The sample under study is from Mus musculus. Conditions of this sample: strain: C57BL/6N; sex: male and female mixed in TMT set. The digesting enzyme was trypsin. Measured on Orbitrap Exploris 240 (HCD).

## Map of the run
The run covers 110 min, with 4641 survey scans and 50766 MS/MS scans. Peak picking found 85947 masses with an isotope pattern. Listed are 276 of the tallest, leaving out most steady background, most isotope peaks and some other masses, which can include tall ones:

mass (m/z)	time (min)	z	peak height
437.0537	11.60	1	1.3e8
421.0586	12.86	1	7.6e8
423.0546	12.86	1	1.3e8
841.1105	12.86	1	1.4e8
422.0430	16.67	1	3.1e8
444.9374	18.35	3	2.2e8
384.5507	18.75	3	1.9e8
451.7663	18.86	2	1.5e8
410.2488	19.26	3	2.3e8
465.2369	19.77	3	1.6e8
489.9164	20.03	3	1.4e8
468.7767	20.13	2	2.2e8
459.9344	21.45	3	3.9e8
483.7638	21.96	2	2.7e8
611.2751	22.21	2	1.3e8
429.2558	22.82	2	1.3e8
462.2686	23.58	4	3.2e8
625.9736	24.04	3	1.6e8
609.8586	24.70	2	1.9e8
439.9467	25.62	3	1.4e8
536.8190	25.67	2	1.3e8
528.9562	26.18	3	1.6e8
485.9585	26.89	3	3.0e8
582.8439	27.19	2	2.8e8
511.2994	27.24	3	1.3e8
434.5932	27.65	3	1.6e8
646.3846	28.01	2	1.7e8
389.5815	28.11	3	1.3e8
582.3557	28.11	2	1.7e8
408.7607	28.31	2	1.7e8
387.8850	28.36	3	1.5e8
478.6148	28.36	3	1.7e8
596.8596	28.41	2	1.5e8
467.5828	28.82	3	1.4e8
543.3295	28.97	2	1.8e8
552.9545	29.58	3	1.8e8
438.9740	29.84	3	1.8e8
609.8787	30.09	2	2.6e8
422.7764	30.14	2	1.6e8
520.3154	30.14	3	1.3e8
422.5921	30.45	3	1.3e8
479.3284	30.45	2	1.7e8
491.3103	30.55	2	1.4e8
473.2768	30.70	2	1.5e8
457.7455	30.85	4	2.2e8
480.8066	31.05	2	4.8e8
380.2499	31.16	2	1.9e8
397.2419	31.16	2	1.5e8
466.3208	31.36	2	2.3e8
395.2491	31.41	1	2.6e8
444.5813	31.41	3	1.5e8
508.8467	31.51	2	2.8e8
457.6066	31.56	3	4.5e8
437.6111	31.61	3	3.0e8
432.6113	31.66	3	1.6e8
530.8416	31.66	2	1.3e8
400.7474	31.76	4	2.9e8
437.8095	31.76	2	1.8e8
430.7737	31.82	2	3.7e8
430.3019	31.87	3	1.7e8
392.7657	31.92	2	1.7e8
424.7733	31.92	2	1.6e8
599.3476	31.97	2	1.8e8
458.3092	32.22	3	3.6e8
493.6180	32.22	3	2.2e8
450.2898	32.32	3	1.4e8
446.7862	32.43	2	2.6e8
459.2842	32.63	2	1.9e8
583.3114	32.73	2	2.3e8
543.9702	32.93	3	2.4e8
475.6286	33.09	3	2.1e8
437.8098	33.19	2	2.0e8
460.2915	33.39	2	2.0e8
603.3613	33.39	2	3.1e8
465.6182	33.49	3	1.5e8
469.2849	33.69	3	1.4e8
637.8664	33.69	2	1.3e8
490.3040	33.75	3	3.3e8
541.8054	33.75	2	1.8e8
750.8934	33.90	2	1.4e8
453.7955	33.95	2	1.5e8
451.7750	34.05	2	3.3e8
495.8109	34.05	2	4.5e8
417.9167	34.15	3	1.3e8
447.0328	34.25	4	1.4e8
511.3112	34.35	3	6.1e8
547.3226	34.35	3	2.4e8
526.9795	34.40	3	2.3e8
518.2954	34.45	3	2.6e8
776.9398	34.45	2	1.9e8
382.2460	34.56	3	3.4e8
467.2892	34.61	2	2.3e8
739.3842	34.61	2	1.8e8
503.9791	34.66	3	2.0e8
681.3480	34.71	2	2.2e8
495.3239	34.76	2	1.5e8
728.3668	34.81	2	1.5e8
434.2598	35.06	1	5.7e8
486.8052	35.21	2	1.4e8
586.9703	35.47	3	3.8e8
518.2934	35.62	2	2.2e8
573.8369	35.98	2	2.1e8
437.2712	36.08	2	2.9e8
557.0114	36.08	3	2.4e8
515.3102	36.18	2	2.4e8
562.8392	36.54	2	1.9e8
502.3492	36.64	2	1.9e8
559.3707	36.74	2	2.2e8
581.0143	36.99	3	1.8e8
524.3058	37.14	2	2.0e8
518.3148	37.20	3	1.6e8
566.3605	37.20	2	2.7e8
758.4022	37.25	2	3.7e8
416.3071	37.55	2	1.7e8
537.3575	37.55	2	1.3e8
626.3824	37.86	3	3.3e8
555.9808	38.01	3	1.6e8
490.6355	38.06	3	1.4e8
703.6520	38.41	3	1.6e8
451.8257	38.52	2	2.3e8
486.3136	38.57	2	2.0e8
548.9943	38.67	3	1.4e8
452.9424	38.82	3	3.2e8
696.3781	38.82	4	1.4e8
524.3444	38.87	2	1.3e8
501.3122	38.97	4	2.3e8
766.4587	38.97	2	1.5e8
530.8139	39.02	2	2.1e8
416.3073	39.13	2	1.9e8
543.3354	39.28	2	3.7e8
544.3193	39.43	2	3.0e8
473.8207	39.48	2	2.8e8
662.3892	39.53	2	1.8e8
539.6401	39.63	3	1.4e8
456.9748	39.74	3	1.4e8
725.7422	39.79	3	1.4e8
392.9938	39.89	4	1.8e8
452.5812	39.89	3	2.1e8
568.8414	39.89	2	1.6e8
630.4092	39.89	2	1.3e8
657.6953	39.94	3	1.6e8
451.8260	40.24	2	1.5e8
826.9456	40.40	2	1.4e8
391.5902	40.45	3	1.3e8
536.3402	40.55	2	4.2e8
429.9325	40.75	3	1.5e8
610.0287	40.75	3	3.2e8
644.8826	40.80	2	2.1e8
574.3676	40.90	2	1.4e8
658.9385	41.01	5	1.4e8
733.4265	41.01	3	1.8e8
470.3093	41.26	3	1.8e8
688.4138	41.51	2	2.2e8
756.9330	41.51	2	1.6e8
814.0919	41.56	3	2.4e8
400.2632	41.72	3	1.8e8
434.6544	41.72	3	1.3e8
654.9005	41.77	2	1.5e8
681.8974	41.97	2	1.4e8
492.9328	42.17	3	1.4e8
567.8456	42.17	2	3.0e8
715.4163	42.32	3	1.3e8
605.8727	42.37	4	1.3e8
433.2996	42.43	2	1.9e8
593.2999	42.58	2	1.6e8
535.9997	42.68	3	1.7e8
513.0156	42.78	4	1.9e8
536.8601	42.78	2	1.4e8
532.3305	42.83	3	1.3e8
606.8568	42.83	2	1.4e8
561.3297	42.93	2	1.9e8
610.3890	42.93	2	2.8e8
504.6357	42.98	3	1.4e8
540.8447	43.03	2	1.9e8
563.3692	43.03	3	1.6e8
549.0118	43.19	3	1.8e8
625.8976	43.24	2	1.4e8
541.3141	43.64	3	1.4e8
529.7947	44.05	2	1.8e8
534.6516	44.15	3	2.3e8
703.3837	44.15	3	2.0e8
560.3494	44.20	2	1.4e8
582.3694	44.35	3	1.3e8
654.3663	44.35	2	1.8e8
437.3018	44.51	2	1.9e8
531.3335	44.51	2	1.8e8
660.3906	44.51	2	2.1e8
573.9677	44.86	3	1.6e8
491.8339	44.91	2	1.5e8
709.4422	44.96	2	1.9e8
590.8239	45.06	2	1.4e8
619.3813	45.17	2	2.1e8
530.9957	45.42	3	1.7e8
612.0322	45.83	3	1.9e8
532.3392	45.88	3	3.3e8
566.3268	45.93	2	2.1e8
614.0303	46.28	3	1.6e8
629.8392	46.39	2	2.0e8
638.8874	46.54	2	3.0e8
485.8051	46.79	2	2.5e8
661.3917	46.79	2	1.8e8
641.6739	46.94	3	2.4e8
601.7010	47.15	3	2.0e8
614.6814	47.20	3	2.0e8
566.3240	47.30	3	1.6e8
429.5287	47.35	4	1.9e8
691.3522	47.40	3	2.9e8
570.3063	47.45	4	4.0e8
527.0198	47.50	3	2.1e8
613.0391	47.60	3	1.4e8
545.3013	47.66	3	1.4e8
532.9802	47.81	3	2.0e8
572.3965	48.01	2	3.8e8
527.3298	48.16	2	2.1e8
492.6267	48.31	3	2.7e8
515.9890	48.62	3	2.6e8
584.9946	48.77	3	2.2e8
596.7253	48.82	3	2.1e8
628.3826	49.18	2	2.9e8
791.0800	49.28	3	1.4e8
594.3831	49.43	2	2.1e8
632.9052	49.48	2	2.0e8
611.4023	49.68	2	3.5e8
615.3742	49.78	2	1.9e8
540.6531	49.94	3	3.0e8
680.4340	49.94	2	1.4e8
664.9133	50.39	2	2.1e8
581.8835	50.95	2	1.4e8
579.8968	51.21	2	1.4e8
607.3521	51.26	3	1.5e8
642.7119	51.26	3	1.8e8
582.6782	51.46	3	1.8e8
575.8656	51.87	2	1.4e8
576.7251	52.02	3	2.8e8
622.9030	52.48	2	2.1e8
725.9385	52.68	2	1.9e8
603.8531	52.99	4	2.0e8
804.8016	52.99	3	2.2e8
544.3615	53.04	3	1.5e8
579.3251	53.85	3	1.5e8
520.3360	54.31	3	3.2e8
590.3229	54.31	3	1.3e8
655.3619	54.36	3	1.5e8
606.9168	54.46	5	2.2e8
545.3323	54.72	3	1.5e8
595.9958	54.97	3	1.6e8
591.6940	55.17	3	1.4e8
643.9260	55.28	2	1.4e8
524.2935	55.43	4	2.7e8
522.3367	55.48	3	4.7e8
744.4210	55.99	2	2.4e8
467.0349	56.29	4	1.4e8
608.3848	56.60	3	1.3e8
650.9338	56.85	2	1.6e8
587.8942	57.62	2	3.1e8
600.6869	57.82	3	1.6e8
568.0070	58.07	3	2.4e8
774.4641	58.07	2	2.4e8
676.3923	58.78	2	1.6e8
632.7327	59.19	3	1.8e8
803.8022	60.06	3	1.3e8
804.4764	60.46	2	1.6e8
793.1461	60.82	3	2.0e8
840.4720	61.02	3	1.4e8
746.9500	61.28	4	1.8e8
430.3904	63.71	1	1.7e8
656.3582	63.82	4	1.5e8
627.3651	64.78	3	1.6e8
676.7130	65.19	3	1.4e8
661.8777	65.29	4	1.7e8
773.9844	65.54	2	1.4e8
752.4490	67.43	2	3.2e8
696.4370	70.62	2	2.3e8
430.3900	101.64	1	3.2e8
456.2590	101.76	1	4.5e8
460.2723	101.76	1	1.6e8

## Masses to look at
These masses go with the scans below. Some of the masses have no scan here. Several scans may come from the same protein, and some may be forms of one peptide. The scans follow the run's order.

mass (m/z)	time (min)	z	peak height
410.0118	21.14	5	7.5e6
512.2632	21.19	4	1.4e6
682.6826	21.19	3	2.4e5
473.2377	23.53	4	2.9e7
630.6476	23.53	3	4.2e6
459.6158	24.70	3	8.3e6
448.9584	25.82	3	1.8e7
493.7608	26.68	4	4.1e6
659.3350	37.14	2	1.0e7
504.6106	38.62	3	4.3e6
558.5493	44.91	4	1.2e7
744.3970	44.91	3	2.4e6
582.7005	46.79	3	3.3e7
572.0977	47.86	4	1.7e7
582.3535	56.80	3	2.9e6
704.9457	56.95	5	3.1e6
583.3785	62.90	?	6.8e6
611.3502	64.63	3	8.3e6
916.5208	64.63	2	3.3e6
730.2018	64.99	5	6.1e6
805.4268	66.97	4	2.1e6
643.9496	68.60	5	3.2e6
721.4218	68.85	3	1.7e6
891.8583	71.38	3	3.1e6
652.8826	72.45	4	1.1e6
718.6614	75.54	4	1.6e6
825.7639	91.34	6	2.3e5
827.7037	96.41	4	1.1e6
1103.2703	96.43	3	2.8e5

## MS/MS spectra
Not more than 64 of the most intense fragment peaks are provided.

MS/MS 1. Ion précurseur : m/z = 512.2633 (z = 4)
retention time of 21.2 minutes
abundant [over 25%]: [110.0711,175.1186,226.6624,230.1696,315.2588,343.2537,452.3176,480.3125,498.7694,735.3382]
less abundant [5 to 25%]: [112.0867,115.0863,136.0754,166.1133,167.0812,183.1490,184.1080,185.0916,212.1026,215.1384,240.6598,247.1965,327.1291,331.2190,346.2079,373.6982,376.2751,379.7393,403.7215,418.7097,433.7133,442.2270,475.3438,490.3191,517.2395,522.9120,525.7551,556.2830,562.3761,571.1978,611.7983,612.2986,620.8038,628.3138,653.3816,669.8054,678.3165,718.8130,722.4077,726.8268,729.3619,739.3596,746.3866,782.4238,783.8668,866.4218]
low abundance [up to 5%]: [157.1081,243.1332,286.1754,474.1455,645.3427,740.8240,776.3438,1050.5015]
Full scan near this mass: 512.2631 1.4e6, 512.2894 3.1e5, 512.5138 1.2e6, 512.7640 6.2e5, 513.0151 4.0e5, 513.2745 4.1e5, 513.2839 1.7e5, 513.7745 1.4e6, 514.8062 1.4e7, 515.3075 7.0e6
Rank 1: (tmt)-LHPNDEDIHTANERR
Confidence: 99%
Competing matches: none
Assigned peaks:
110.0711  H immonium
112.0867  R-NH3 immonium
157.1081  y1-H2O
166.1133  y2++
175.1186  y1
184.1080  int(PN-CO)
212.1026  int(PN)
230.1696  whole tag
240.6598  b2++
315.2588  a1
327.1291  int(PND)
331.2190  y2
343.2537  b1
346.2079  b4++
373.6982  y6++
403.7215  b5++
433.7133  y7-NH3++
442.2270  y7++
452.3176  a2
474.1455  int(NDED)
480.3125  b2
498.7694  y8++
517.2395  b7-NH3++
522.9120  y13+++
525.7551  b7++
556.2830  y9++
571.1978  int(PNDED)
611.7983  y10-H2O++
612.2986  y10-H2O++ M+1
620.8038  y10++
628.3138  y5-NH3
645.3427  y5
669.8054  y11-NH3++
678.3165  y11++
726.8268  y12-NH3++
729.3619  y6-NH3
735.3382  y12++
746.3866  y6
783.8668  y13++
866.4218  y7-NH3
1050.5015  b7

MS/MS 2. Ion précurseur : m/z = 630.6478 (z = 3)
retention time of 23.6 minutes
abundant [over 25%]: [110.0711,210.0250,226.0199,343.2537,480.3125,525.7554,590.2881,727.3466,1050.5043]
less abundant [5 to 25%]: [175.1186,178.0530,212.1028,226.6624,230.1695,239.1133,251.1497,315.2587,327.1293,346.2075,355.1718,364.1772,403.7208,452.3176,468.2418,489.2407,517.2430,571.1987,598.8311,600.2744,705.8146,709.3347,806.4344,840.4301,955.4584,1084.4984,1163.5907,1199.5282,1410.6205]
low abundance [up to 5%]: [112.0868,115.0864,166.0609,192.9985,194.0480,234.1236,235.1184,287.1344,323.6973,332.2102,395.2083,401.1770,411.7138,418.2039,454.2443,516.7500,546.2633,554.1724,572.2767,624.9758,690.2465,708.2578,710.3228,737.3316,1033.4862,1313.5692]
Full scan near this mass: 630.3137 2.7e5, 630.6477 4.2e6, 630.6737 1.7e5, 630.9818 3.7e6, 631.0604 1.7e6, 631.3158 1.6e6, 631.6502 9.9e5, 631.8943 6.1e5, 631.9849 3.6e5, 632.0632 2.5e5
Against scan 1, the neutral mass is about 156.10 Da lighter. The peaks in common include scan 1's b1, b2, b4++, b5++, b7, b7++ and y1. Moved by the same mass, divided by the ion's charge: scan 1's y5 to 489.2407 (y4 here), y6 to 590.2881 (y5 here), y7++ to 364.1772 (y6++ here), y13++ to 705.8146 (y12++ here).
Rank 1: (tmt)-LHPNDEDIHTANER
Confidence: 99%
Competing matches: none
Assigned peaks:
110.0711  H immonium
112.0868  R-NH3 immonium
175.1186  y1
212.1028  int(PN)
230.1695  whole tag
235.1184  int(HP)
239.1133  int(HT)
251.1497  int(IH)
287.1344  y2-NH3
315.2587  a1
327.1293  int(PND)
343.2537  b1
346.2075  b4++
355.1718  y6-H2O++
364.1772  y6++
395.2083  b5-NH3++
401.1770  y3-NH3
403.7208  b5++
411.7138  y7-H2O++
418.2039  y3
452.3176  a2
468.2418  b6++
480.3125  b2
489.2407  y4
516.7500  b7-H2O++
517.2430  b7-NH3++
525.7554  b7++
571.1987  int(PNDED)
572.2767  y5-H2O
590.2881  y5
624.9758  parent-NH3+++
705.8146  y12++
709.3347  y6-H2O
710.3228  y6-NH3
727.3466  y6
806.4344  b5
840.4301  y7
955.4584  y8
1033.4862  b7-NH3
1050.5043  b7
1084.4984  y9
1163.5907  b8
1199.5282  y10
1313.5692  y11
1410.6205  y12

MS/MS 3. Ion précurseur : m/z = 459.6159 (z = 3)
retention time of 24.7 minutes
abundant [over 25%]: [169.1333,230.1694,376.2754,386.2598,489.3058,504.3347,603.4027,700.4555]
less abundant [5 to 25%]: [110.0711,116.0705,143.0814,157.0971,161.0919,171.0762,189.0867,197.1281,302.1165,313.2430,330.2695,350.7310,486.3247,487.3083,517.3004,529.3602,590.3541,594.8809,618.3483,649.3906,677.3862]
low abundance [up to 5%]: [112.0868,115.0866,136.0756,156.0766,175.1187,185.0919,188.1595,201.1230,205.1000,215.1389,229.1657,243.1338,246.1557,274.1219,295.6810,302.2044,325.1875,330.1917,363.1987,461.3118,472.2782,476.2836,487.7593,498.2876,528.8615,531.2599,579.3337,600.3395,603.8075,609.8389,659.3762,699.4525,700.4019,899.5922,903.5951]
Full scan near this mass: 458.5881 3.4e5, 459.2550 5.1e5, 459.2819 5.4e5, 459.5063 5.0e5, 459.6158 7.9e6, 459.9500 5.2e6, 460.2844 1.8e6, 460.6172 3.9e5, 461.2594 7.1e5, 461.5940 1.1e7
Rank 1: STMK(tmt)PVQK(tmt)
Confidence: 99%
Competing matches: none
Assigned peaks:
161.0919  a2
169.1333  int(PV-CO)
171.0762  b2-H2O
189.0867  b2
197.1281  int(PV)
230.1694  whole tag
302.1165  b3-H2O
302.2044  y3++
325.1875  int(PVQ)
330.1917  b4-H2O++
350.7310  y4++
376.2754  y1
461.3118  int(MK(tmt)-CO)
486.3247  y2-H2O
487.3083  y2-NH3
489.3058  int(MK(tmt))
504.3347  y2
529.3602  y5++
590.3541  int(TMK(tmt))
594.8809  y6++
603.4027  y3
649.3906  a4
659.3762  b4-H2O
677.3862  b4
700.4555  y4

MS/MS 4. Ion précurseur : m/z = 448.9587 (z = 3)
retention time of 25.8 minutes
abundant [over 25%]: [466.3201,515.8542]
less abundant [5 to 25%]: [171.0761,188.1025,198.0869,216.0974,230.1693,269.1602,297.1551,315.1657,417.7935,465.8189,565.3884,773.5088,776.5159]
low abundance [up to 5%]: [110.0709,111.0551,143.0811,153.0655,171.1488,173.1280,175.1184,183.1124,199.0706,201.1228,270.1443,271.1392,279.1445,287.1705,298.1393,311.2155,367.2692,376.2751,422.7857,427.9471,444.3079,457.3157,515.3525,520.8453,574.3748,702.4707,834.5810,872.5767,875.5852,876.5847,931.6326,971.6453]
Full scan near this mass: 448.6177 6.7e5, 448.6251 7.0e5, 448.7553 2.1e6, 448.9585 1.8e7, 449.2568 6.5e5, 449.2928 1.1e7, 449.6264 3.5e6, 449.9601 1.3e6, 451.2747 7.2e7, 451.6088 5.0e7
Rank 1: NTVVPTK(tmt)K(tmt)
Confidence: 99%
Competing matches: none
Assigned peaks:
173.1280  int(TV-CO)
183.1124  int(TV-H2O)
188.1025  a2
198.0869  b2-H2O
199.0706  b2-NH3
201.1228  int(TV)
216.0974  b2
230.1693  whole tag
287.1705  a3
297.1551  b3-H2O
298.1393  b3-NH3
315.1657  b3
367.2692  y2++
376.2751  y1
417.7935  y3++
457.3157  y4-H2O++
466.3201  y4++
515.8542  y5++
565.3884  y6++
834.5810  y3
931.6326  y4

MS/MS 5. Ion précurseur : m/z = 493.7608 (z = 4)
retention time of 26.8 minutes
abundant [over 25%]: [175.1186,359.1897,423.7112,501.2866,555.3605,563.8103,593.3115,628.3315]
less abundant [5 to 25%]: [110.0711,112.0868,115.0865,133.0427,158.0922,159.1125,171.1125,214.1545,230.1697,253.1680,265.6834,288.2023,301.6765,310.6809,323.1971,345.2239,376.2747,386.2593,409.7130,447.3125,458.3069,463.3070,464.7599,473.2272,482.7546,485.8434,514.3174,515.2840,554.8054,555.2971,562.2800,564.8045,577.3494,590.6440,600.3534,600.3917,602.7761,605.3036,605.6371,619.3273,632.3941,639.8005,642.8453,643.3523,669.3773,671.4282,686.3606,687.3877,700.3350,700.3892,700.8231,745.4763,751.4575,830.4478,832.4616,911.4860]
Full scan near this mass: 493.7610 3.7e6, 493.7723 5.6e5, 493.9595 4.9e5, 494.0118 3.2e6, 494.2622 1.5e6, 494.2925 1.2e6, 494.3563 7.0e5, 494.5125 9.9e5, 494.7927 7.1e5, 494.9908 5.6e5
Rank 1: (tmt)-TRDDEPTC(cam)GRPLGIR
Confidence: 99%
Competing matches: none
Assigned peaks:
112.0868  R-NH3 immonium
133.0427  C(cam) immonium
158.0922  y1-NH3
171.1125  int(LG)
175.1186  y1
230.1697  whole tag
288.2023  y2
301.6765  b3++
345.2239  y3
359.1897  b4++
423.7112  b5++
458.3069  y4
464.7599  y8++
473.2272  b10+++
515.2840  y9++
554.8054  y10-H2O++
555.2971  y10-NH3++
555.3605  y5
562.2800  b13+++
563.8103  y10++
602.7761  b8++
619.3273  y11-H2O++
628.3315  y11++
700.8231  b10-NH3++
751.4575  y7-NH3
911.4860  y8-NH3

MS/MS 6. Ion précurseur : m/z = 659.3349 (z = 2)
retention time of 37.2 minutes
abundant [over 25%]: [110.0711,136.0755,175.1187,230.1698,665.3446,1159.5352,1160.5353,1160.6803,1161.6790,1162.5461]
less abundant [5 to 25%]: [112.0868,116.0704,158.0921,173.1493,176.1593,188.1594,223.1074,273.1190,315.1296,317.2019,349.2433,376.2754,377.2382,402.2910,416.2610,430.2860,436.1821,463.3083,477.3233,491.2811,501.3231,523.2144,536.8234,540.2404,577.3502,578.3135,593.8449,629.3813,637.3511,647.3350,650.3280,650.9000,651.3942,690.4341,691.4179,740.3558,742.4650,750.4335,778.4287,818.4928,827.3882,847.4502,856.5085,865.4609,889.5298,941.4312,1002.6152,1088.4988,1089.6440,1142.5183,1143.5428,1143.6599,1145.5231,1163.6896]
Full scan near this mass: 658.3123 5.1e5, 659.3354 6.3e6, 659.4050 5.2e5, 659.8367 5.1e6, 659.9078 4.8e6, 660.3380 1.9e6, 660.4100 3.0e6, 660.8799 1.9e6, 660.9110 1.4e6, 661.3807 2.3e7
Rank 1: (tmt)-FNSSISYDR
Confidence: 99%
Competing matches: none
Assigned peaks:
112.0868  R-NH3 immonium
136.0755  Y immonium
158.0921  y1-NH3
175.1187  y1
230.1698  whole tag
273.1190  y2-NH3
349.2433  a1
377.2382  b1
436.1821  y3-NH3
491.2811  b2
523.2144  y4-NH3
540.2404  y4
578.3135  b3
637.3511  a4
647.3350  b4-H2O
650.3280  parent-H2O++
665.3446  b4
740.3558  y6
750.4335  a5
778.4287  b5
827.3882  y7
847.4502  b6-H2O
865.4609  b6
941.4312  y8
1143.5428  b8
Probably mixed in: (tmt)-SIAQLNSK(tmt), 2+, precursor 659.91. Ions: y1 376.2754, b2 430.2860, y2 463.3083, b3 501.3231, y3 577.3502, b4 629.3813, y4 690.4341, b5 742.4650, y5 818.4928, b6 856.5085, y6 889.5298, y7 1002.6152

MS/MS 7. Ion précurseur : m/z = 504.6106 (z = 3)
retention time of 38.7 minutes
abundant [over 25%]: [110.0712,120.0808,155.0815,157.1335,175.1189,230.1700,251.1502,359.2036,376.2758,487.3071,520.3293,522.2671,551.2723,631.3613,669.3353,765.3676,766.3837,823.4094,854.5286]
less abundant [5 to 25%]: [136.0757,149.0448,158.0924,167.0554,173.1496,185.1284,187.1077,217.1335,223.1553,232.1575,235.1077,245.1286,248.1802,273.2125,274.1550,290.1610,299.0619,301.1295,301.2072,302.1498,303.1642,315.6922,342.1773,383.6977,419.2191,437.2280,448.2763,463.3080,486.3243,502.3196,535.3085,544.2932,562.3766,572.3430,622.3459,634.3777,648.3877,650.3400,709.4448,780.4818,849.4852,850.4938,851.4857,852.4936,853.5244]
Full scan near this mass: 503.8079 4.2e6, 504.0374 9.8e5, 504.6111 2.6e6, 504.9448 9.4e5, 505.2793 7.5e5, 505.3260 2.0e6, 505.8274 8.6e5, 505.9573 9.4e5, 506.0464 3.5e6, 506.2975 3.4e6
Rank 1: HLWNVDVQGSK(tmt)
Confidence: 99%
Competing matches: none
Assigned peaks:
110.0712  H immonium
223.1553  a2
230.1700  whole tag
232.1575  y2++
251.1502  b2
315.6922  y4-H2O++
359.2036  y8+++
376.2758  y1
419.2191  b3-H2O
437.2280  b3
463.3080  y2
502.3196  y3-H2O
520.3293  y3
551.2723  b4
622.3459  a5
631.3613  y4-NH3
648.3877  y4
650.3400  b5
765.3676  b6

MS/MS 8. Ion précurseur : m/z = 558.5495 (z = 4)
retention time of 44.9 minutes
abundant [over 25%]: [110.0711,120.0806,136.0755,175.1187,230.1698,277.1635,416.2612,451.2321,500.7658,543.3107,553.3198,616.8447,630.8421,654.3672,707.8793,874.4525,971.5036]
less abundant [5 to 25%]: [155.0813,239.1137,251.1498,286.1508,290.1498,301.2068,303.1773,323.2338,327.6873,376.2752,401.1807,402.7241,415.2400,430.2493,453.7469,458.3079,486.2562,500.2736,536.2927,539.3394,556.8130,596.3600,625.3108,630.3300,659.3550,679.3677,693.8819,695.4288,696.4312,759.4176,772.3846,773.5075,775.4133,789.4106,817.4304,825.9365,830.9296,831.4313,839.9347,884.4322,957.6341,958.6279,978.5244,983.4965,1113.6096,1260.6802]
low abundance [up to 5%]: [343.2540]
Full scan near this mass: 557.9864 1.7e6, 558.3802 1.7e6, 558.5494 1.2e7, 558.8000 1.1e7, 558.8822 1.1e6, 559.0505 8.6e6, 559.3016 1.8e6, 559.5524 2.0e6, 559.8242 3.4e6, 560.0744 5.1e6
Rank 1: (tmt)-AEAERDVLFPGYTHLQR
Confidence: 99%
Competing matches: none
Assigned peaks:
110.0711  H immonium
120.0806  F immonium
136.0755  Y immonium
155.0813  int(PG)
175.1187  y1
230.1698  whole tag
239.1137  int(TH)
251.1498  int(HL)
277.1635  y4++
286.1508  y2-NH3
301.2068  b1
303.1773  y2
327.6873  y5++
401.1807  int(ERD)
416.2612  y3
430.2493  b2
451.2321  b6++
486.2562  y8++
500.7658  b7++
536.2927  y4-NH3
553.3198  y4
630.3300  b4
630.8421  b9++
654.3672  y5
679.3677  b10++
707.8793  b11++
789.4106  b12++
817.4304  y6
830.9296  b13-H2O++
831.4313  b13-H2O++ M+1
839.9347  b13++
874.4525  y7
884.4322  b6-NH3
971.5036  y8
983.4965  b7-NH3
1113.6096  b8
1260.6802  b9

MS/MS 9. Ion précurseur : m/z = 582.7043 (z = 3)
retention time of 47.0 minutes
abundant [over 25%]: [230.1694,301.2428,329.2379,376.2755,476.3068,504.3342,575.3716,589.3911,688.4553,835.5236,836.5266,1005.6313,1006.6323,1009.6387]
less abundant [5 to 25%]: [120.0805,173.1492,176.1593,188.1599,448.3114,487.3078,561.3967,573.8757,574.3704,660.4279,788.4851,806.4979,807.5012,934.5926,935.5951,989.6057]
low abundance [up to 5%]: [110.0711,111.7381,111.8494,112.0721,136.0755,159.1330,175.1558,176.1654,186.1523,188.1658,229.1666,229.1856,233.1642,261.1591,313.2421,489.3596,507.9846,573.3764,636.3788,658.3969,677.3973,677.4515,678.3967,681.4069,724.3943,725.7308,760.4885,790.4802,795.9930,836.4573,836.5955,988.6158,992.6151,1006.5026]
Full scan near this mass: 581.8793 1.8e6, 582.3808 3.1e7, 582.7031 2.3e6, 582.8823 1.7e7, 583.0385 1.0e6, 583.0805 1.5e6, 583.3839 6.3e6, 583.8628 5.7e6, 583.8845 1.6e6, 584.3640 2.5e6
Rank 1: unknown

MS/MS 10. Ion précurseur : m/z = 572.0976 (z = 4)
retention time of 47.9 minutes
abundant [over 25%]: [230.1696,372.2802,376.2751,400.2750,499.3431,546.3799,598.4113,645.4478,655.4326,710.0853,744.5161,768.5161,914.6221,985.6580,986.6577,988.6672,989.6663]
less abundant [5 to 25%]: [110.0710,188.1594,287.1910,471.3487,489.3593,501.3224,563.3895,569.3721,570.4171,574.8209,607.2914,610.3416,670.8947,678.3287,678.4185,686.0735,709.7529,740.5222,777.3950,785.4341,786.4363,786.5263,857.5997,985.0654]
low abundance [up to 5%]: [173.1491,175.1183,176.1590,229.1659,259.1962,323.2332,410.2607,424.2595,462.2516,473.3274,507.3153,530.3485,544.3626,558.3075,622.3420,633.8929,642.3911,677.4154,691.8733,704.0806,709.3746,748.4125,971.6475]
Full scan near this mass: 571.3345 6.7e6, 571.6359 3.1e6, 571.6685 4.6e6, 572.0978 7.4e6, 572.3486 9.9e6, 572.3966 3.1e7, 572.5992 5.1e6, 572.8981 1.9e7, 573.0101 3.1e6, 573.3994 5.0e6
Rank 1: (tmt)-MK(tmt)ETAEAYLGK(tmt)K(tmt)
Confidence: 90%
Competing matches: none
Assigned peaks:
230.1696  whole tag
376.2751  y1
424.2595  b3++
569.3721  y6++
574.8209  b6++
610.3416  b7++
633.8929  y7++
642.3911  y11+++
691.8733  b8++
748.4125  b9++
Probably mixed in: (tmt)-GIVVGIK(tmt), 2+, precursor 572.40. Ions: b2 400.2750, y2 489.3593, b3 499.3431, y3 546.3799, b4 598.4113, y4 645.4478, b5 655.4326, y5 744.5161, b6 768.5161, y6 857.5997

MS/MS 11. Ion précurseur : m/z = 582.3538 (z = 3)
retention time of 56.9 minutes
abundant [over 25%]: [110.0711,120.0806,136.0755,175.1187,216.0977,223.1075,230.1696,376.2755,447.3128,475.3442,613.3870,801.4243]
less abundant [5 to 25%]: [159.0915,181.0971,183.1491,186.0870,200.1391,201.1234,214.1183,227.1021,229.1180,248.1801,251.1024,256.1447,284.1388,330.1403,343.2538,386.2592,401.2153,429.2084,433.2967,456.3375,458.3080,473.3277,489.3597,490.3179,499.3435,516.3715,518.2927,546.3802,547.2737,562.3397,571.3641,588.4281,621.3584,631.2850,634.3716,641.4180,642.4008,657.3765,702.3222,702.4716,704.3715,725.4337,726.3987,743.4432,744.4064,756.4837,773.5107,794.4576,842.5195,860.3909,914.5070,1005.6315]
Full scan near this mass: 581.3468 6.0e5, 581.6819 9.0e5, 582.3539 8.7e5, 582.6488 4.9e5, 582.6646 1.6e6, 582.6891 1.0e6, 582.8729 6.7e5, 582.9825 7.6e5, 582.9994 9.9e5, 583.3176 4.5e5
Rank 1: (tmt)-LLLSSETPIEGK(tmt)
Confidence: 90%
Competing matches: none
Assigned peaks:
230.1696  whole tag
343.2538  b1
376.2755  y1
433.2967  y2
456.3375  b2
562.3397  y3

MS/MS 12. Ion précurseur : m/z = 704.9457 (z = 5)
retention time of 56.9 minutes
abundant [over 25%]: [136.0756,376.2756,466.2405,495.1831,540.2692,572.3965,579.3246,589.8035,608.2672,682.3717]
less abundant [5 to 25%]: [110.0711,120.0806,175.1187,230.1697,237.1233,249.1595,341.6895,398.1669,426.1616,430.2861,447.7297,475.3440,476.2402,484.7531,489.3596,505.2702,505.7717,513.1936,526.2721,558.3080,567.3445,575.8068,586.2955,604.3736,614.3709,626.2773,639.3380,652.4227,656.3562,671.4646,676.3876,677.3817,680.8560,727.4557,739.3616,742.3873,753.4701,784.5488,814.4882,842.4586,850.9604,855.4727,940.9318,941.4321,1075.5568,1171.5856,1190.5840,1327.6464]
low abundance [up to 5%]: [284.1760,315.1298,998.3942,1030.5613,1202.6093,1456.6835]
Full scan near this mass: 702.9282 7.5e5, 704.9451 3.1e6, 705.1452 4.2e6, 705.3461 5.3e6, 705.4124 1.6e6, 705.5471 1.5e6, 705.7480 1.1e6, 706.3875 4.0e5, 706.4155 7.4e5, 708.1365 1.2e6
Rank 1: (tmt)-SLHDPDGQVVTYVSEAHEHDGYLYLGSFR
Confidence: 99%
Competing matches: none
Assigned peaks:
110.0711  H immonium
120.0806  F immonium
136.0756  Y immonium
175.1187  y1
230.1697  whole tag
284.1760  b3++
341.6895  b4++
398.1669  int(PDGQ)
430.2861  b2
447.7297  b6++
466.2405  y4
476.2402  b7++
540.2692  b8++
567.3445  b3
579.3246  y5
589.8035  b9++
639.3380  b10++
680.8560  b11-H2O++
682.3717  b4
742.3873  y6
855.4727  y7
940.9318  y16++
941.4321  y16++ M+1
1075.5568  y9
1190.5840  y10
1327.6464  y11
1456.6835  y12
Probably mixed in: (tmt)-VLGDLSSEDGC(cam)TYLK(tmt), 3+, precursor 705.71. Ions: y1 376.2756, y2 489.3596, b4 614.3709, y3 652.4227, b5 727.4557, y4 753.4701, b6 814.4882, b8 1030.5613, b10 1202.6093

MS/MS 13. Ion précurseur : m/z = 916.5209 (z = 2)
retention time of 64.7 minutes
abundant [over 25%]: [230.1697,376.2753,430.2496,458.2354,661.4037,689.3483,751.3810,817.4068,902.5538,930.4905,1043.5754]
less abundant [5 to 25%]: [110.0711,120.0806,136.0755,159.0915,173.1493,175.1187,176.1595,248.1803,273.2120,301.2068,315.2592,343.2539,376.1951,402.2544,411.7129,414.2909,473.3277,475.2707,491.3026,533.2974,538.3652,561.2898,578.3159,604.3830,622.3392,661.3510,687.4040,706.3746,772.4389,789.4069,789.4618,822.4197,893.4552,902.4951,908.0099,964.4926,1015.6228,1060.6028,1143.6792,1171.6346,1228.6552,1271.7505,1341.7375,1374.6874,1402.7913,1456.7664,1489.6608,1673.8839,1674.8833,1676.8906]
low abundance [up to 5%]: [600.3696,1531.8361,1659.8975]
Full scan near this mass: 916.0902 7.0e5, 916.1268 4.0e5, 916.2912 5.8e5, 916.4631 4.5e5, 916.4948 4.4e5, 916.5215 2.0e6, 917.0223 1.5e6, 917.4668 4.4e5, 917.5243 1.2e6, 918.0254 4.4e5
Rank 1: (tmt)-AEMQQILQGLDK(tmt)
Confidence: 99%
Competing matches: none
Assigned peaks:
230.1697  whole tag
273.2120  a1
301.2068  b1
376.2753  y1
402.2544  a2
430.2496  b2
491.3026  y2
533.2974  a3
561.2898  b3
604.3830  y3
661.3510  a4
661.4037  y4
689.3483  b4
772.4389  y5-NH3
789.4069  a5
789.4618  y5
817.4068  b5
902.4951  a6
902.5538  y6
908.0099  parent-NH3++
930.4905  b6
1043.5754  b7
1171.6346  b8
1228.6552  b9
1271.7505  y9
1341.7375  b10
1402.7913  y10
1456.7664  b11
1531.8361  y11

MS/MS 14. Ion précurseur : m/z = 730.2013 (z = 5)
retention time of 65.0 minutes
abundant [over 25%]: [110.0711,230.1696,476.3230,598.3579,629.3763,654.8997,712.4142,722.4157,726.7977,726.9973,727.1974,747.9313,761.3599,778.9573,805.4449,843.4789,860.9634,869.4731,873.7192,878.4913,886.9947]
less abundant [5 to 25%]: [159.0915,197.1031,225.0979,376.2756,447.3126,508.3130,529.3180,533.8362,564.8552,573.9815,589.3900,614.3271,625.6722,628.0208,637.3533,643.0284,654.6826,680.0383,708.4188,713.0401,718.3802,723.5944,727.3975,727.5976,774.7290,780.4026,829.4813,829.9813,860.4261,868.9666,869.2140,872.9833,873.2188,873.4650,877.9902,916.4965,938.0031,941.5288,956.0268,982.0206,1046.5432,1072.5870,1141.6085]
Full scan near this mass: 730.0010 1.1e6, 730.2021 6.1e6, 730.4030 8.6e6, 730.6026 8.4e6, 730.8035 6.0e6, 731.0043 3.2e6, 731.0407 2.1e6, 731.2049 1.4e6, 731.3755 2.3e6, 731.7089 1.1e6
Rank 1: (tmt)-AVEEK(tmt)IEWLESHQDADIEDFK(tmt)AK(tmt)
Confidence: 99%
Competing matches: none
Assigned peaks:
110.0711  H immonium
159.0915  W immonium
197.1031  int(SH-CO)
225.0979  int(SH)
230.1696  whole tag
376.2756  y1
447.3126  y2
476.3230  y4++
508.3130  b5++
529.3180  b3
533.8362  y5++
564.8552  b6++
598.3579  y6++
625.6722  y12+++
629.3763  b7++
637.3533  b12+++
654.6826  y13+++
654.8997  y7++
680.0383  b13+++
712.4142  y8++
718.3802  b14+++
722.4157  b8++
726.7977  parent-NH3^5
726.9973  parent-NH3^5 M+1
727.1974  parent-NH3^5 M+2
727.3975  parent-NH3^5 M+3
747.9313  y9++
778.9573  b9++
780.4026  b16+++
805.4449  y10++
843.4789  b10++
860.9634  y11-NH3++
869.4731  y11++
877.9902  b11-H2O++
878.4913  b11-H2O++ M+1
886.9947  b11++
938.0031  y12++
Probably mixed in: (tmt)-VLFPDDVGC(cam)VVPSEC(cam)LR, 3+, precursor 731.04. Ions: b3 589.3900, y6 761.3599, y7 860.4261, b6 916.4965, b8 1072.5870

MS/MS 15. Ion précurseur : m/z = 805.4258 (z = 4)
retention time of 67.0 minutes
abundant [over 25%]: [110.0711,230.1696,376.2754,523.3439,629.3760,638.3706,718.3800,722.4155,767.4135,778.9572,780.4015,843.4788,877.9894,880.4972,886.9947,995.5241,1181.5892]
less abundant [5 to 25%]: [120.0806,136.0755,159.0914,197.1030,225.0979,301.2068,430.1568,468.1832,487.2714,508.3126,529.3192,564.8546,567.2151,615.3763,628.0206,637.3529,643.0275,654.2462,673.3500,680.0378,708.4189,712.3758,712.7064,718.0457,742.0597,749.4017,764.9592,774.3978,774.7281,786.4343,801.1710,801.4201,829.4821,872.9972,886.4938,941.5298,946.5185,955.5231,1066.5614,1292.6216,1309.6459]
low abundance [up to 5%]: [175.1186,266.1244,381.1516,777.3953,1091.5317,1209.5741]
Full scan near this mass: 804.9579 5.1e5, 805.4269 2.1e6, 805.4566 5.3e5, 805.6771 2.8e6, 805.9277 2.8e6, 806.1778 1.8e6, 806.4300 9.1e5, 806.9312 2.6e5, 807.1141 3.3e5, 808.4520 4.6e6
Compared with scan 14, this peptide measures about 428.30 Da lighter. The peaks in common include scan 14's b9++, b10++, b11++, b12+++, b13+++, b14+++, b16+++ and y1.
Rank 1: (tmt)-AVEEK(tmt)IEWLESHQDADIEDFK(tmt)
Confidence: 99%
Competing matches: none
Assigned peaks:
110.0711  H immonium
120.0806  F immonium
159.0914  W immonium
197.1030  int(SH-CO)
225.0979  int(SH)
230.1696  whole tag
266.1244  int(HQ)
301.2068  b1
376.2754  y1
381.1516  int(HQD)
430.1568  int(QDAD)
468.1832  int(SHQD)
508.3126  b5++
523.3439  y2
529.3192  b3
564.8546  b6++
629.3760  b7++
637.3529  b12+++
638.3706  y3
673.3500  y18++++
680.0378  b13+++
718.3800  b14+++
722.4155  b8++
742.0597  b15+++
749.4017  y4-H2O
767.4135  y4
778.9572  b9++
780.4015  b16+++
801.1710  parent-NH3++++
801.4201  parent-NH3++++ M+1
843.4788  b10++
877.9894  b11-H2O++
880.4972  y5
886.9947  b11++
946.5185  b12-H2O++
955.5231  b12++
995.5241  y6
1066.5614  y7
1181.5892  y8
1292.6216  y9-NH3
1309.6459  y9

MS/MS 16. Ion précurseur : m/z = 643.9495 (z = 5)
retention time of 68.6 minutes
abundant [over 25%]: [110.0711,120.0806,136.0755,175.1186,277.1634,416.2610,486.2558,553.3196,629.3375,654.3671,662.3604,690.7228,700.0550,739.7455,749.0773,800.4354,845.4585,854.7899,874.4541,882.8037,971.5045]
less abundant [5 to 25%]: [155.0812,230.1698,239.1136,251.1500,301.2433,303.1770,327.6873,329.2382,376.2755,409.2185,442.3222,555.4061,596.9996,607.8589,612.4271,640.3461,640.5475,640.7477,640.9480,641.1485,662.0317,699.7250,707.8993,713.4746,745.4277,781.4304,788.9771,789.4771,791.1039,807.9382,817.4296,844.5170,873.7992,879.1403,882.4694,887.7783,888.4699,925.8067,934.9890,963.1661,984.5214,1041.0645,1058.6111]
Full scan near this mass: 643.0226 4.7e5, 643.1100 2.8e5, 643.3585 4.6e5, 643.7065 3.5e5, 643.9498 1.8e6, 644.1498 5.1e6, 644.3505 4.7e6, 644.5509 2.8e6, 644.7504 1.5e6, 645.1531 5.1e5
Against scan 8, the neutral mass is about 984.54 Da heavier. Recurring here: that scan's y4, y4++, y5, y5++, y6, y7, y8 and y8++.
Rank 1: (tmt)-VLIGTMVDRAEAERDVLFPGYTHLQR
Confidence: 99%
Competing matches: none
Assigned peaks:
110.0711  H immonium
120.0806  F immonium
136.0755  Y immonium
155.0812  int(PG)
175.1186  y1
230.1698  whole tag
239.1136  int(TH)
251.1500  int(HL)
277.1634  y4++
301.2433  a1
303.1770  y2
327.6873  y5++
329.2382  b1
409.2185  y6++
416.2610  y3
442.3222  b2
486.2558  y8++
553.3196  y4
555.4061  b3
607.8589  b9++
612.4271  b4
629.3375  b15+++
640.3461  parent-H2O^5
640.5475  parent-NH3^5
640.7477  parent-NH3^5 M+1
640.9480  parent-NH3^5 M+2
641.1485  parent-NH3^5 M+3
654.3671  y5
662.3604  b16+++
700.0550  b17+++
707.8993  b11++
713.4746  b5
749.0773  b18+++
781.4304  b19+++
800.4354  b20+++
807.9382  b13++
817.4296  y6
844.5170  b6
854.7899  b21+++
874.4541  y7
887.7783  y23+++
888.4699  b22+++
934.9890  b15-NH3++
963.1661  y25+++
971.5045  y8
984.5214  b16-NH3++
1041.0645  b17-NH3++
1058.6111  b8

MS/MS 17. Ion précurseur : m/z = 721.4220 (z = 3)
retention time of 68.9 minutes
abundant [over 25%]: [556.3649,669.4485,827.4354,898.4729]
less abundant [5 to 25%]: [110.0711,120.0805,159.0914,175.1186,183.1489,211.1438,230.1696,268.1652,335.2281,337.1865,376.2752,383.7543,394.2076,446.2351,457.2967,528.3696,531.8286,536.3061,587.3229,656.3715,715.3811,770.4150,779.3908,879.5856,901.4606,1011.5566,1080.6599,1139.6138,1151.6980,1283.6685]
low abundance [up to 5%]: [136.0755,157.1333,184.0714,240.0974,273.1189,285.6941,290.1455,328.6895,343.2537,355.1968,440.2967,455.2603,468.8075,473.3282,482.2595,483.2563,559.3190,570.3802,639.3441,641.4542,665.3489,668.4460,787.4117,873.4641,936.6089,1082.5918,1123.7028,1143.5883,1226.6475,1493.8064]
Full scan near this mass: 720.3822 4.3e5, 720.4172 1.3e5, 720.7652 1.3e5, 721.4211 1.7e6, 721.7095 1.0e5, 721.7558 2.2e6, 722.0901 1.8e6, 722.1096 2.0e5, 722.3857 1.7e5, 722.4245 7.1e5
Rank 1: (tmt)-INVLPLGSGAIAGNPLGVDR
Confidence: 99%
Competing matches: none
Assigned peaks:
175.1186  y1
183.1489  int(LP-CO)
211.1438  int(LP)
230.1696  whole tag
268.1652  int(PLG)
273.1189  y2-NH3
290.1455  y2
328.6895  y6++
343.2537  b1
355.1968  int(PLGS)
446.2351  y4
457.2967  b2
482.2595  int(PLGVD)
483.2563  int(PLGSGA)
528.3696  a3
556.3649  b3
559.3190  y5
639.3441  y6-NH3
641.4542  a4
656.3715  y6
669.4485  b4
770.4150  y7
827.4354  y8
879.5856  b6
898.4729  y9
936.6089  b7
1011.5566  y10
1080.6599  b9
1082.5918  y11
1123.7028  a10
1139.6138  y12
1151.6980  b10
1226.6475  y13
1283.6685  y14
1493.8064  y16

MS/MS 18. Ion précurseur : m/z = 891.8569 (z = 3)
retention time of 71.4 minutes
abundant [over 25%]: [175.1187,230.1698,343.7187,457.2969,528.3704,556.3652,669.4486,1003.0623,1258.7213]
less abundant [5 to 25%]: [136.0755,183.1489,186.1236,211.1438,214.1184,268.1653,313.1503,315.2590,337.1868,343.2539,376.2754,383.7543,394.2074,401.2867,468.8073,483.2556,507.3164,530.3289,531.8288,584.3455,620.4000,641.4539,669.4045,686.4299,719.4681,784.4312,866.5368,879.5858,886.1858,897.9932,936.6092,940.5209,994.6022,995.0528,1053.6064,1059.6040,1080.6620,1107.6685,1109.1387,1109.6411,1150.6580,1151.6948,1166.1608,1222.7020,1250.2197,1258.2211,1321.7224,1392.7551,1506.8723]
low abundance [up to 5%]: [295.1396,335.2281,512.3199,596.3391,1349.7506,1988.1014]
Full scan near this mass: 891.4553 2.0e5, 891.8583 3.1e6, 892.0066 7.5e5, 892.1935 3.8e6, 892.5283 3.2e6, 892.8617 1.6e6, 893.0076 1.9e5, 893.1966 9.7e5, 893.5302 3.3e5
Compared with scan 17, the neutral mass is about 511.30 Da heavier. Shared peaks include scan 17's b2, b3, b4, b6, b7, b9, b10 and y1. Moved by the same mass, divided by the ion's charge: that scan's y6++ to 584.3455 (y10++ here).
Rank 1: (tmt)-INVLPLGSGAIAGNPLGVDRELLR
Confidence: 99%
Competing matches: none
Assigned peaks:
175.1187  y1
183.1489  int(LP-CO)
186.1236  int(NV-CO)
211.1438  int(LP)
214.1184  int(NV)
230.1698  whole tag
268.1653  int(PLG)
315.2590  a1
343.2539  b1
343.7187  y5++
401.2867  y3
457.2969  b2
483.2556  int(PLGSGA)
512.3199  y4-H2O
528.3704  a3
530.3289  y4
556.3652  b3
584.3455  y10++
641.4539  a4
669.4045  y5-NH3
669.4486  b4
686.4299  y5
784.4312  y6-NH3
879.5858  b6
886.1858  parent-NH3+++
897.9932  y18++
936.6092  b7
940.5209  y8-NH3
1003.0623  y20++
1053.6064  y9-NH3
1059.6040  y21++
1080.6620  b9
1109.1387  y22++
1109.6411  y22++ M+1
1150.6580  y10-NH3
1151.6948  b10
1166.1608  y23++
1250.2197  b23++
1321.7224  y12-NH3
1392.7551  y13-NH3
1506.8723  b14

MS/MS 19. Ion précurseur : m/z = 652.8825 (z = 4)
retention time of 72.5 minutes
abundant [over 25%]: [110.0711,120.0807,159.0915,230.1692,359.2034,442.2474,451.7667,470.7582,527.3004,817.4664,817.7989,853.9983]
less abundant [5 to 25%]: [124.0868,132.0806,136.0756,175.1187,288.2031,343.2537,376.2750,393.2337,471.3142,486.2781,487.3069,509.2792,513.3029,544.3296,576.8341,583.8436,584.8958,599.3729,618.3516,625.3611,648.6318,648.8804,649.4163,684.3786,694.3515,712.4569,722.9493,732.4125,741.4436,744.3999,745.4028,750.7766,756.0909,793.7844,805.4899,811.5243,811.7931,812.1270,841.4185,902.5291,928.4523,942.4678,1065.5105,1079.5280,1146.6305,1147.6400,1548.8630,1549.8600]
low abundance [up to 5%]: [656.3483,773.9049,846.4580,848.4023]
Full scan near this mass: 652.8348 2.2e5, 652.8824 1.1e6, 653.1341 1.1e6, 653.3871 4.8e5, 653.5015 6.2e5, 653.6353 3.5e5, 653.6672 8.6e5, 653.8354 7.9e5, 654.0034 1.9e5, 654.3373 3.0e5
Rank 1: (tmt)-IQQLVK(tmt)EFFN(deam)GK(tmt)EPSR
Confidence: 99%
Competing matches: none
Assigned peaks:
120.0807  F immonium
175.1187  y1
230.1692  whole tag
343.2537  b1
359.2034  y3
451.7667  y6++
471.3142  b2
509.2792  y7++
544.3296  int(GK(tmt)E)
584.8958  b6++
599.3729  b3
648.6318  parent-NH3++++
648.8804  parent-NH3++++ M+1
649.4163  b7++
656.3483  y9++
712.4569  b4
722.9493  b8++
750.7766  b13+++
756.0909  y15+++
811.5243  b5
853.9983  b10++
902.5291  y6

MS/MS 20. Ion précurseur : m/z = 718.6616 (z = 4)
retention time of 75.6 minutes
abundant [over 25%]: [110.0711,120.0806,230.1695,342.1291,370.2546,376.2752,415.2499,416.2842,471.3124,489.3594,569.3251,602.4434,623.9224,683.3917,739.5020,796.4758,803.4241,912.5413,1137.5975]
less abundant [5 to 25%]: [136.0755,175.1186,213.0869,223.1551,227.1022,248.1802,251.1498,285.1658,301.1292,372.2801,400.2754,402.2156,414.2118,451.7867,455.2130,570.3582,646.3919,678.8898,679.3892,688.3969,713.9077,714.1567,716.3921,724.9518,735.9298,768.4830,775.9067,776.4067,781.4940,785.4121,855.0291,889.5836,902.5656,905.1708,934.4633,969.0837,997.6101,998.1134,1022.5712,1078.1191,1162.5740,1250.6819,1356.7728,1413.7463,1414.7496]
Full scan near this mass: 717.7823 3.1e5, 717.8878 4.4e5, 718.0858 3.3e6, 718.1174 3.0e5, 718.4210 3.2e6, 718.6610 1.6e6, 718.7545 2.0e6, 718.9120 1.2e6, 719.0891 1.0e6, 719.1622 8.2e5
Rank 1: (tmt)-ANPGFSMLDFLSDK(tmt)PFIK(tmt)R via the M+1 peak
Confidence: 99%
Competing matches: none
Assigned peaks:
120.0806  F immonium
175.1186  y1
230.1695  whole tag
415.2499  b2
416.2842  y6+++
569.3251  b4
570.3582  y10+++
623.9224  y6++
646.3919  y12+++
688.3969  a5
713.9077  parent-H2O++++
714.1567  parent-NH3++++
716.3921  b5
724.9518  y8++
781.4940  y9++
785.4121  b6-H2O
803.4241  b6
855.0291  y10++
889.5836  y5
912.5413  y11++
934.4633  b7
969.0837  y12++
1078.1191  y14++
1162.5740  b9

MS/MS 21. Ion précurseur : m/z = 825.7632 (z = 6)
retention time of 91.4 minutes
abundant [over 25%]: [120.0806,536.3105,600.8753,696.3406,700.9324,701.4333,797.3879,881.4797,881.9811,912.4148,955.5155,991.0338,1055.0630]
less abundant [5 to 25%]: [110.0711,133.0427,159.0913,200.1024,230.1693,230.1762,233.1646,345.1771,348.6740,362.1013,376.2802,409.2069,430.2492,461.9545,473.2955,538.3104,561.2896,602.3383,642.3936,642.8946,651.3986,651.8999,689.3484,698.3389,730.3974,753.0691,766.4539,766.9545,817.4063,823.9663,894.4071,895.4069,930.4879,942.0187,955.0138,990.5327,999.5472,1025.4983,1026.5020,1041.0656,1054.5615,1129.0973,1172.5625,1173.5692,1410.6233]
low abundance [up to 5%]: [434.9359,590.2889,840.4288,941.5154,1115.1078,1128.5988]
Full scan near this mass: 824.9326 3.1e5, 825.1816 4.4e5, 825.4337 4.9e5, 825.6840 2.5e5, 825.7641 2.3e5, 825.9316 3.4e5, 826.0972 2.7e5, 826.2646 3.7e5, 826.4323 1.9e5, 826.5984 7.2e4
Relative to scan 2, this peptide measures about 3059.61 Da heavier. Recurring here: that scan's y5, y7 and y12.
Rank 1: (tmt)-AEMQQILQGLDK(tmt)VAEEWAQGTFK(tmt)LHPNDEDIHTANER
Confidence: 60%
Competing matches: none
Assigned peaks:
110.0711  H immonium
120.0806  F immonium
159.0913  W immonium
230.1693  whole tag
430.2492  b2
561.2896  b3
590.2889  y5
689.3484  b4
817.4063  b5
840.4288  y7
930.4879  b6
1410.6233  y12

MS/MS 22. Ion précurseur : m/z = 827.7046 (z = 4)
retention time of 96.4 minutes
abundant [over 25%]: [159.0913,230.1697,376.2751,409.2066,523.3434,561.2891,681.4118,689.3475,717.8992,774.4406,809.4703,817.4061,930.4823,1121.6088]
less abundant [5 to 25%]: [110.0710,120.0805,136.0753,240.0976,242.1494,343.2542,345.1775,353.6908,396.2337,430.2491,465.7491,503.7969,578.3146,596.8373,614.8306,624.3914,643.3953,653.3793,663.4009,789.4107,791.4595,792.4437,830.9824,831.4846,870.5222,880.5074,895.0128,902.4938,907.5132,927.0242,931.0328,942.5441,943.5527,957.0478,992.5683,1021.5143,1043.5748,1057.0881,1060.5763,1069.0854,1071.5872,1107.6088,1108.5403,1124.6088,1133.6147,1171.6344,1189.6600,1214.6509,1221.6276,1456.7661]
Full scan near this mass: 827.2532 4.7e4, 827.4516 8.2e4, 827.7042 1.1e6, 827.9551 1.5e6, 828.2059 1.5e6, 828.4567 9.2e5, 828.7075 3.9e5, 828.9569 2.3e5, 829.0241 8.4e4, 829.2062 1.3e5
Compared with scan 13, this peptide measures about 1475.76 Da heavier. Shared peaks include that scan's b3, b4, b5, b6, b7, b8, b11 and y1.
Rank 1: (tmt)-AEMQQILQGLDK(tmt)VAEEWAQGTFK(tmt)
Confidence: 99%
Competing matches: none
Assigned peaks:
120.0805  F immonium
159.0913  W immonium
230.1697  whole tag
242.1494  int(QI)
376.2751  y1
396.2337  y5-H2O++
430.2491  b2
523.3434  y2
561.2891  b3
624.3914  y3
643.3953  int(GLDK(tmt))
663.4009  y4-H2O
681.4118  y4
689.3475  b4
789.4107  a5
791.4595  y5-H2O
792.4437  y5-NH3
809.4703  y5
817.4061  b5
880.5074  y6
902.4938  a6
907.5132  b12++
930.4823  b6
957.0478  b13++
992.5683  b14++
1043.5748  b7
1057.0881  b15++
1060.5763  y15-NH3++
1069.0854  y15++
1121.6088  b16++
1124.6088  y16-NH3++
1171.6344  b8
1189.6600  y17++
1214.6509  b17++
1456.7661  b11

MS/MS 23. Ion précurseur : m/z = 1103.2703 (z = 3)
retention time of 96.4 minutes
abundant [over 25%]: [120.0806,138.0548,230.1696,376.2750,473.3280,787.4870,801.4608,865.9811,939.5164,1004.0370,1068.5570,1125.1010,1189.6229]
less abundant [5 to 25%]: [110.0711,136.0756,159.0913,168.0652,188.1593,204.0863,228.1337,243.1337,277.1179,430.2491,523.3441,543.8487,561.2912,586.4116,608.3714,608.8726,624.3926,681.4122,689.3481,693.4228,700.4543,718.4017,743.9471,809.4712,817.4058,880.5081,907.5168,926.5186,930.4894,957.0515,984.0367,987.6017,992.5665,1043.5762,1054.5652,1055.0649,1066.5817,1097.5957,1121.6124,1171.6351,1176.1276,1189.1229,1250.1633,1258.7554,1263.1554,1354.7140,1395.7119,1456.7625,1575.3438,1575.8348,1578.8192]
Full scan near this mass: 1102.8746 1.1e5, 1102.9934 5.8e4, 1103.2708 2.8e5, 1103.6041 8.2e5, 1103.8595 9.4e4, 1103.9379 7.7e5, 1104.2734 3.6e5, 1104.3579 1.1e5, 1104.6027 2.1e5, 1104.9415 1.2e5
The same neutral mass as scan 22, in a different charge state and at about the same time. The peaks in common include scan 22's b14++, b16++, y1, y2, y3, y4, y5 and y6.
Rank 1: (tmt)-AEMQQILQGLDK(tmt)VAEEWAQGTFK(tmt)
Confidence: 99%
Competing matches: none
Assigned peaks:
120.0806  F immonium
159.0913  W immonium
230.1696  whole tag
376.2750  y1
430.2491  b2
523.3441  y2
561.2912  b3
624.3926  y3
681.4122  y4
689.3481  b4
809.4712  y5
817.4058  b5
880.5081  y6
907.5168  b12++
926.5186  y12++
930.4894  b6
957.0515  b13++
984.0367  y13++
992.5665  b14++
1043.5762  b7
1066.5817  y7
1097.5957  parent-NH3+++
1121.6124  b16++
1171.6351  b8
1250.1633  b18++
1395.7119  y10
1456.7625  b11

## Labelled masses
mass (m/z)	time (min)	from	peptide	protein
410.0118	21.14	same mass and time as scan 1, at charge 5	(tmt)-LHPNDEDIHTANERR	Asl
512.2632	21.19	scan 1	(tmt)-LHPNDEDIHTANERR	Asl
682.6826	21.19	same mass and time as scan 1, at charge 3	(tmt)-LHPNDEDIHTANERR	Asl
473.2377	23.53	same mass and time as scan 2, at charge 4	(tmt)-LHPNDEDIHTANER	Asl
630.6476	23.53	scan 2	(tmt)-LHPNDEDIHTANER	Asl
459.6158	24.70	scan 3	STMK(tmt)PVQK(tmt)	Hspa5
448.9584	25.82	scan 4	NTVVPTK(tmt)K(tmt)	Hspa5
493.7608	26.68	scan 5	(tmt)-TRDDEPTC(cam)GRPLGIR	Apmap
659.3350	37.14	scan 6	(tmt)-FNSSISYDR	Asl
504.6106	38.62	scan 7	HLWNVDVQGSK(tmt)	Asl
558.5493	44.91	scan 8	(tmt)-AEAERDVLFPGYTHLQR	Asl
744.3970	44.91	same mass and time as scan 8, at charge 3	(tmt)-AEAERDVLFPGYTHLQR	Asl
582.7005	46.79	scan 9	unknown	-
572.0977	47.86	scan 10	(tmt)-MK(tmt)ETAEAYLGK(tmt)K(tmt)	Hspa5
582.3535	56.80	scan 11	(tmt)-LLLSSETPIEGK(tmt)	Apmap
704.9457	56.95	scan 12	(tmt)-SLHDPDGQVVTYVSEAHEHDGYLYLGSFR	Apmap
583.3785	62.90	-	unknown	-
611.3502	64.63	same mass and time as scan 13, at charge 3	(tmt)-AEMQQILQGLDK(tmt)	Asl
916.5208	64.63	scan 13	(tmt)-AEMQQILQGLDK(tmt)	Asl
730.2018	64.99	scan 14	(tmt)-AVEEK(tmt)IEWLESHQDADIEDFK(tmt)AK(tmt)	Hspa5
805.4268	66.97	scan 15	(tmt)-AVEEK(tmt)IEWLESHQDADIEDFK(tmt)	Hspa5
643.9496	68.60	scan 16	(tmt)-VLIGTMVDRAEAERDVLFPGYTHLQR	Asl
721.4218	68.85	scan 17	(tmt)-INVLPLGSGAIAGNPLGVDR	Asl
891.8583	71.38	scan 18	(tmt)-INVLPLGSGAIAGNPLGVDRELLR	Asl
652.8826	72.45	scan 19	(tmt)-IQQLVK(tmt)EFFN(deam)GK(tmt)EPSR	Hspa5
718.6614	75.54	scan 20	(tmt)-ANPGFSMLDFLSDK(tmt)PFIK(tmt)R via the M+1 peak	Apmap
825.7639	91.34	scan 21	(tmt)-AEMQQILQGLDK(tmt)VAEEWAQGTFK(tmt)LHPNDEDIHTANER (uncertain)	Asl, if the peptide is right
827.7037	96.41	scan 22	(tmt)-AEMQQILQGLDK(tmt)VAEEWAQGTFK(tmt)	Asl
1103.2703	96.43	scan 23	(tmt)-AEMQQILQGLDK(tmt)VAEEWAQGTFK(tmt)	Asl

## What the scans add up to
- Scans 1, 2, 6, 7, 8, 13, 16, 17, 18, 22 and 23: 10 peptides of Argininosuccinate lyase (Asl, Q91YI0). These scans cover residues 24-43, 58-95, 138-163 and 194-217 of its 464 residues. Scan 21 may belong here too.
- Scans 3, 4, 10, 14, 15 and 19: 6 peptides of Endoplasmic reticulum chaperone BiP (Hspa5, P20029). These scans cover residues 154-165, 338-345, 372-387, 441-448 and 598-620 of its 655 residues.
- Scans 5, 11, 12 and 20: 4 peptides of Adipocyte plasma membrane-associated protein (Apmap, Q9D7N9). These scans cover residues 141-155, 183-194, 324-342 and 375-403 of its 415 residues.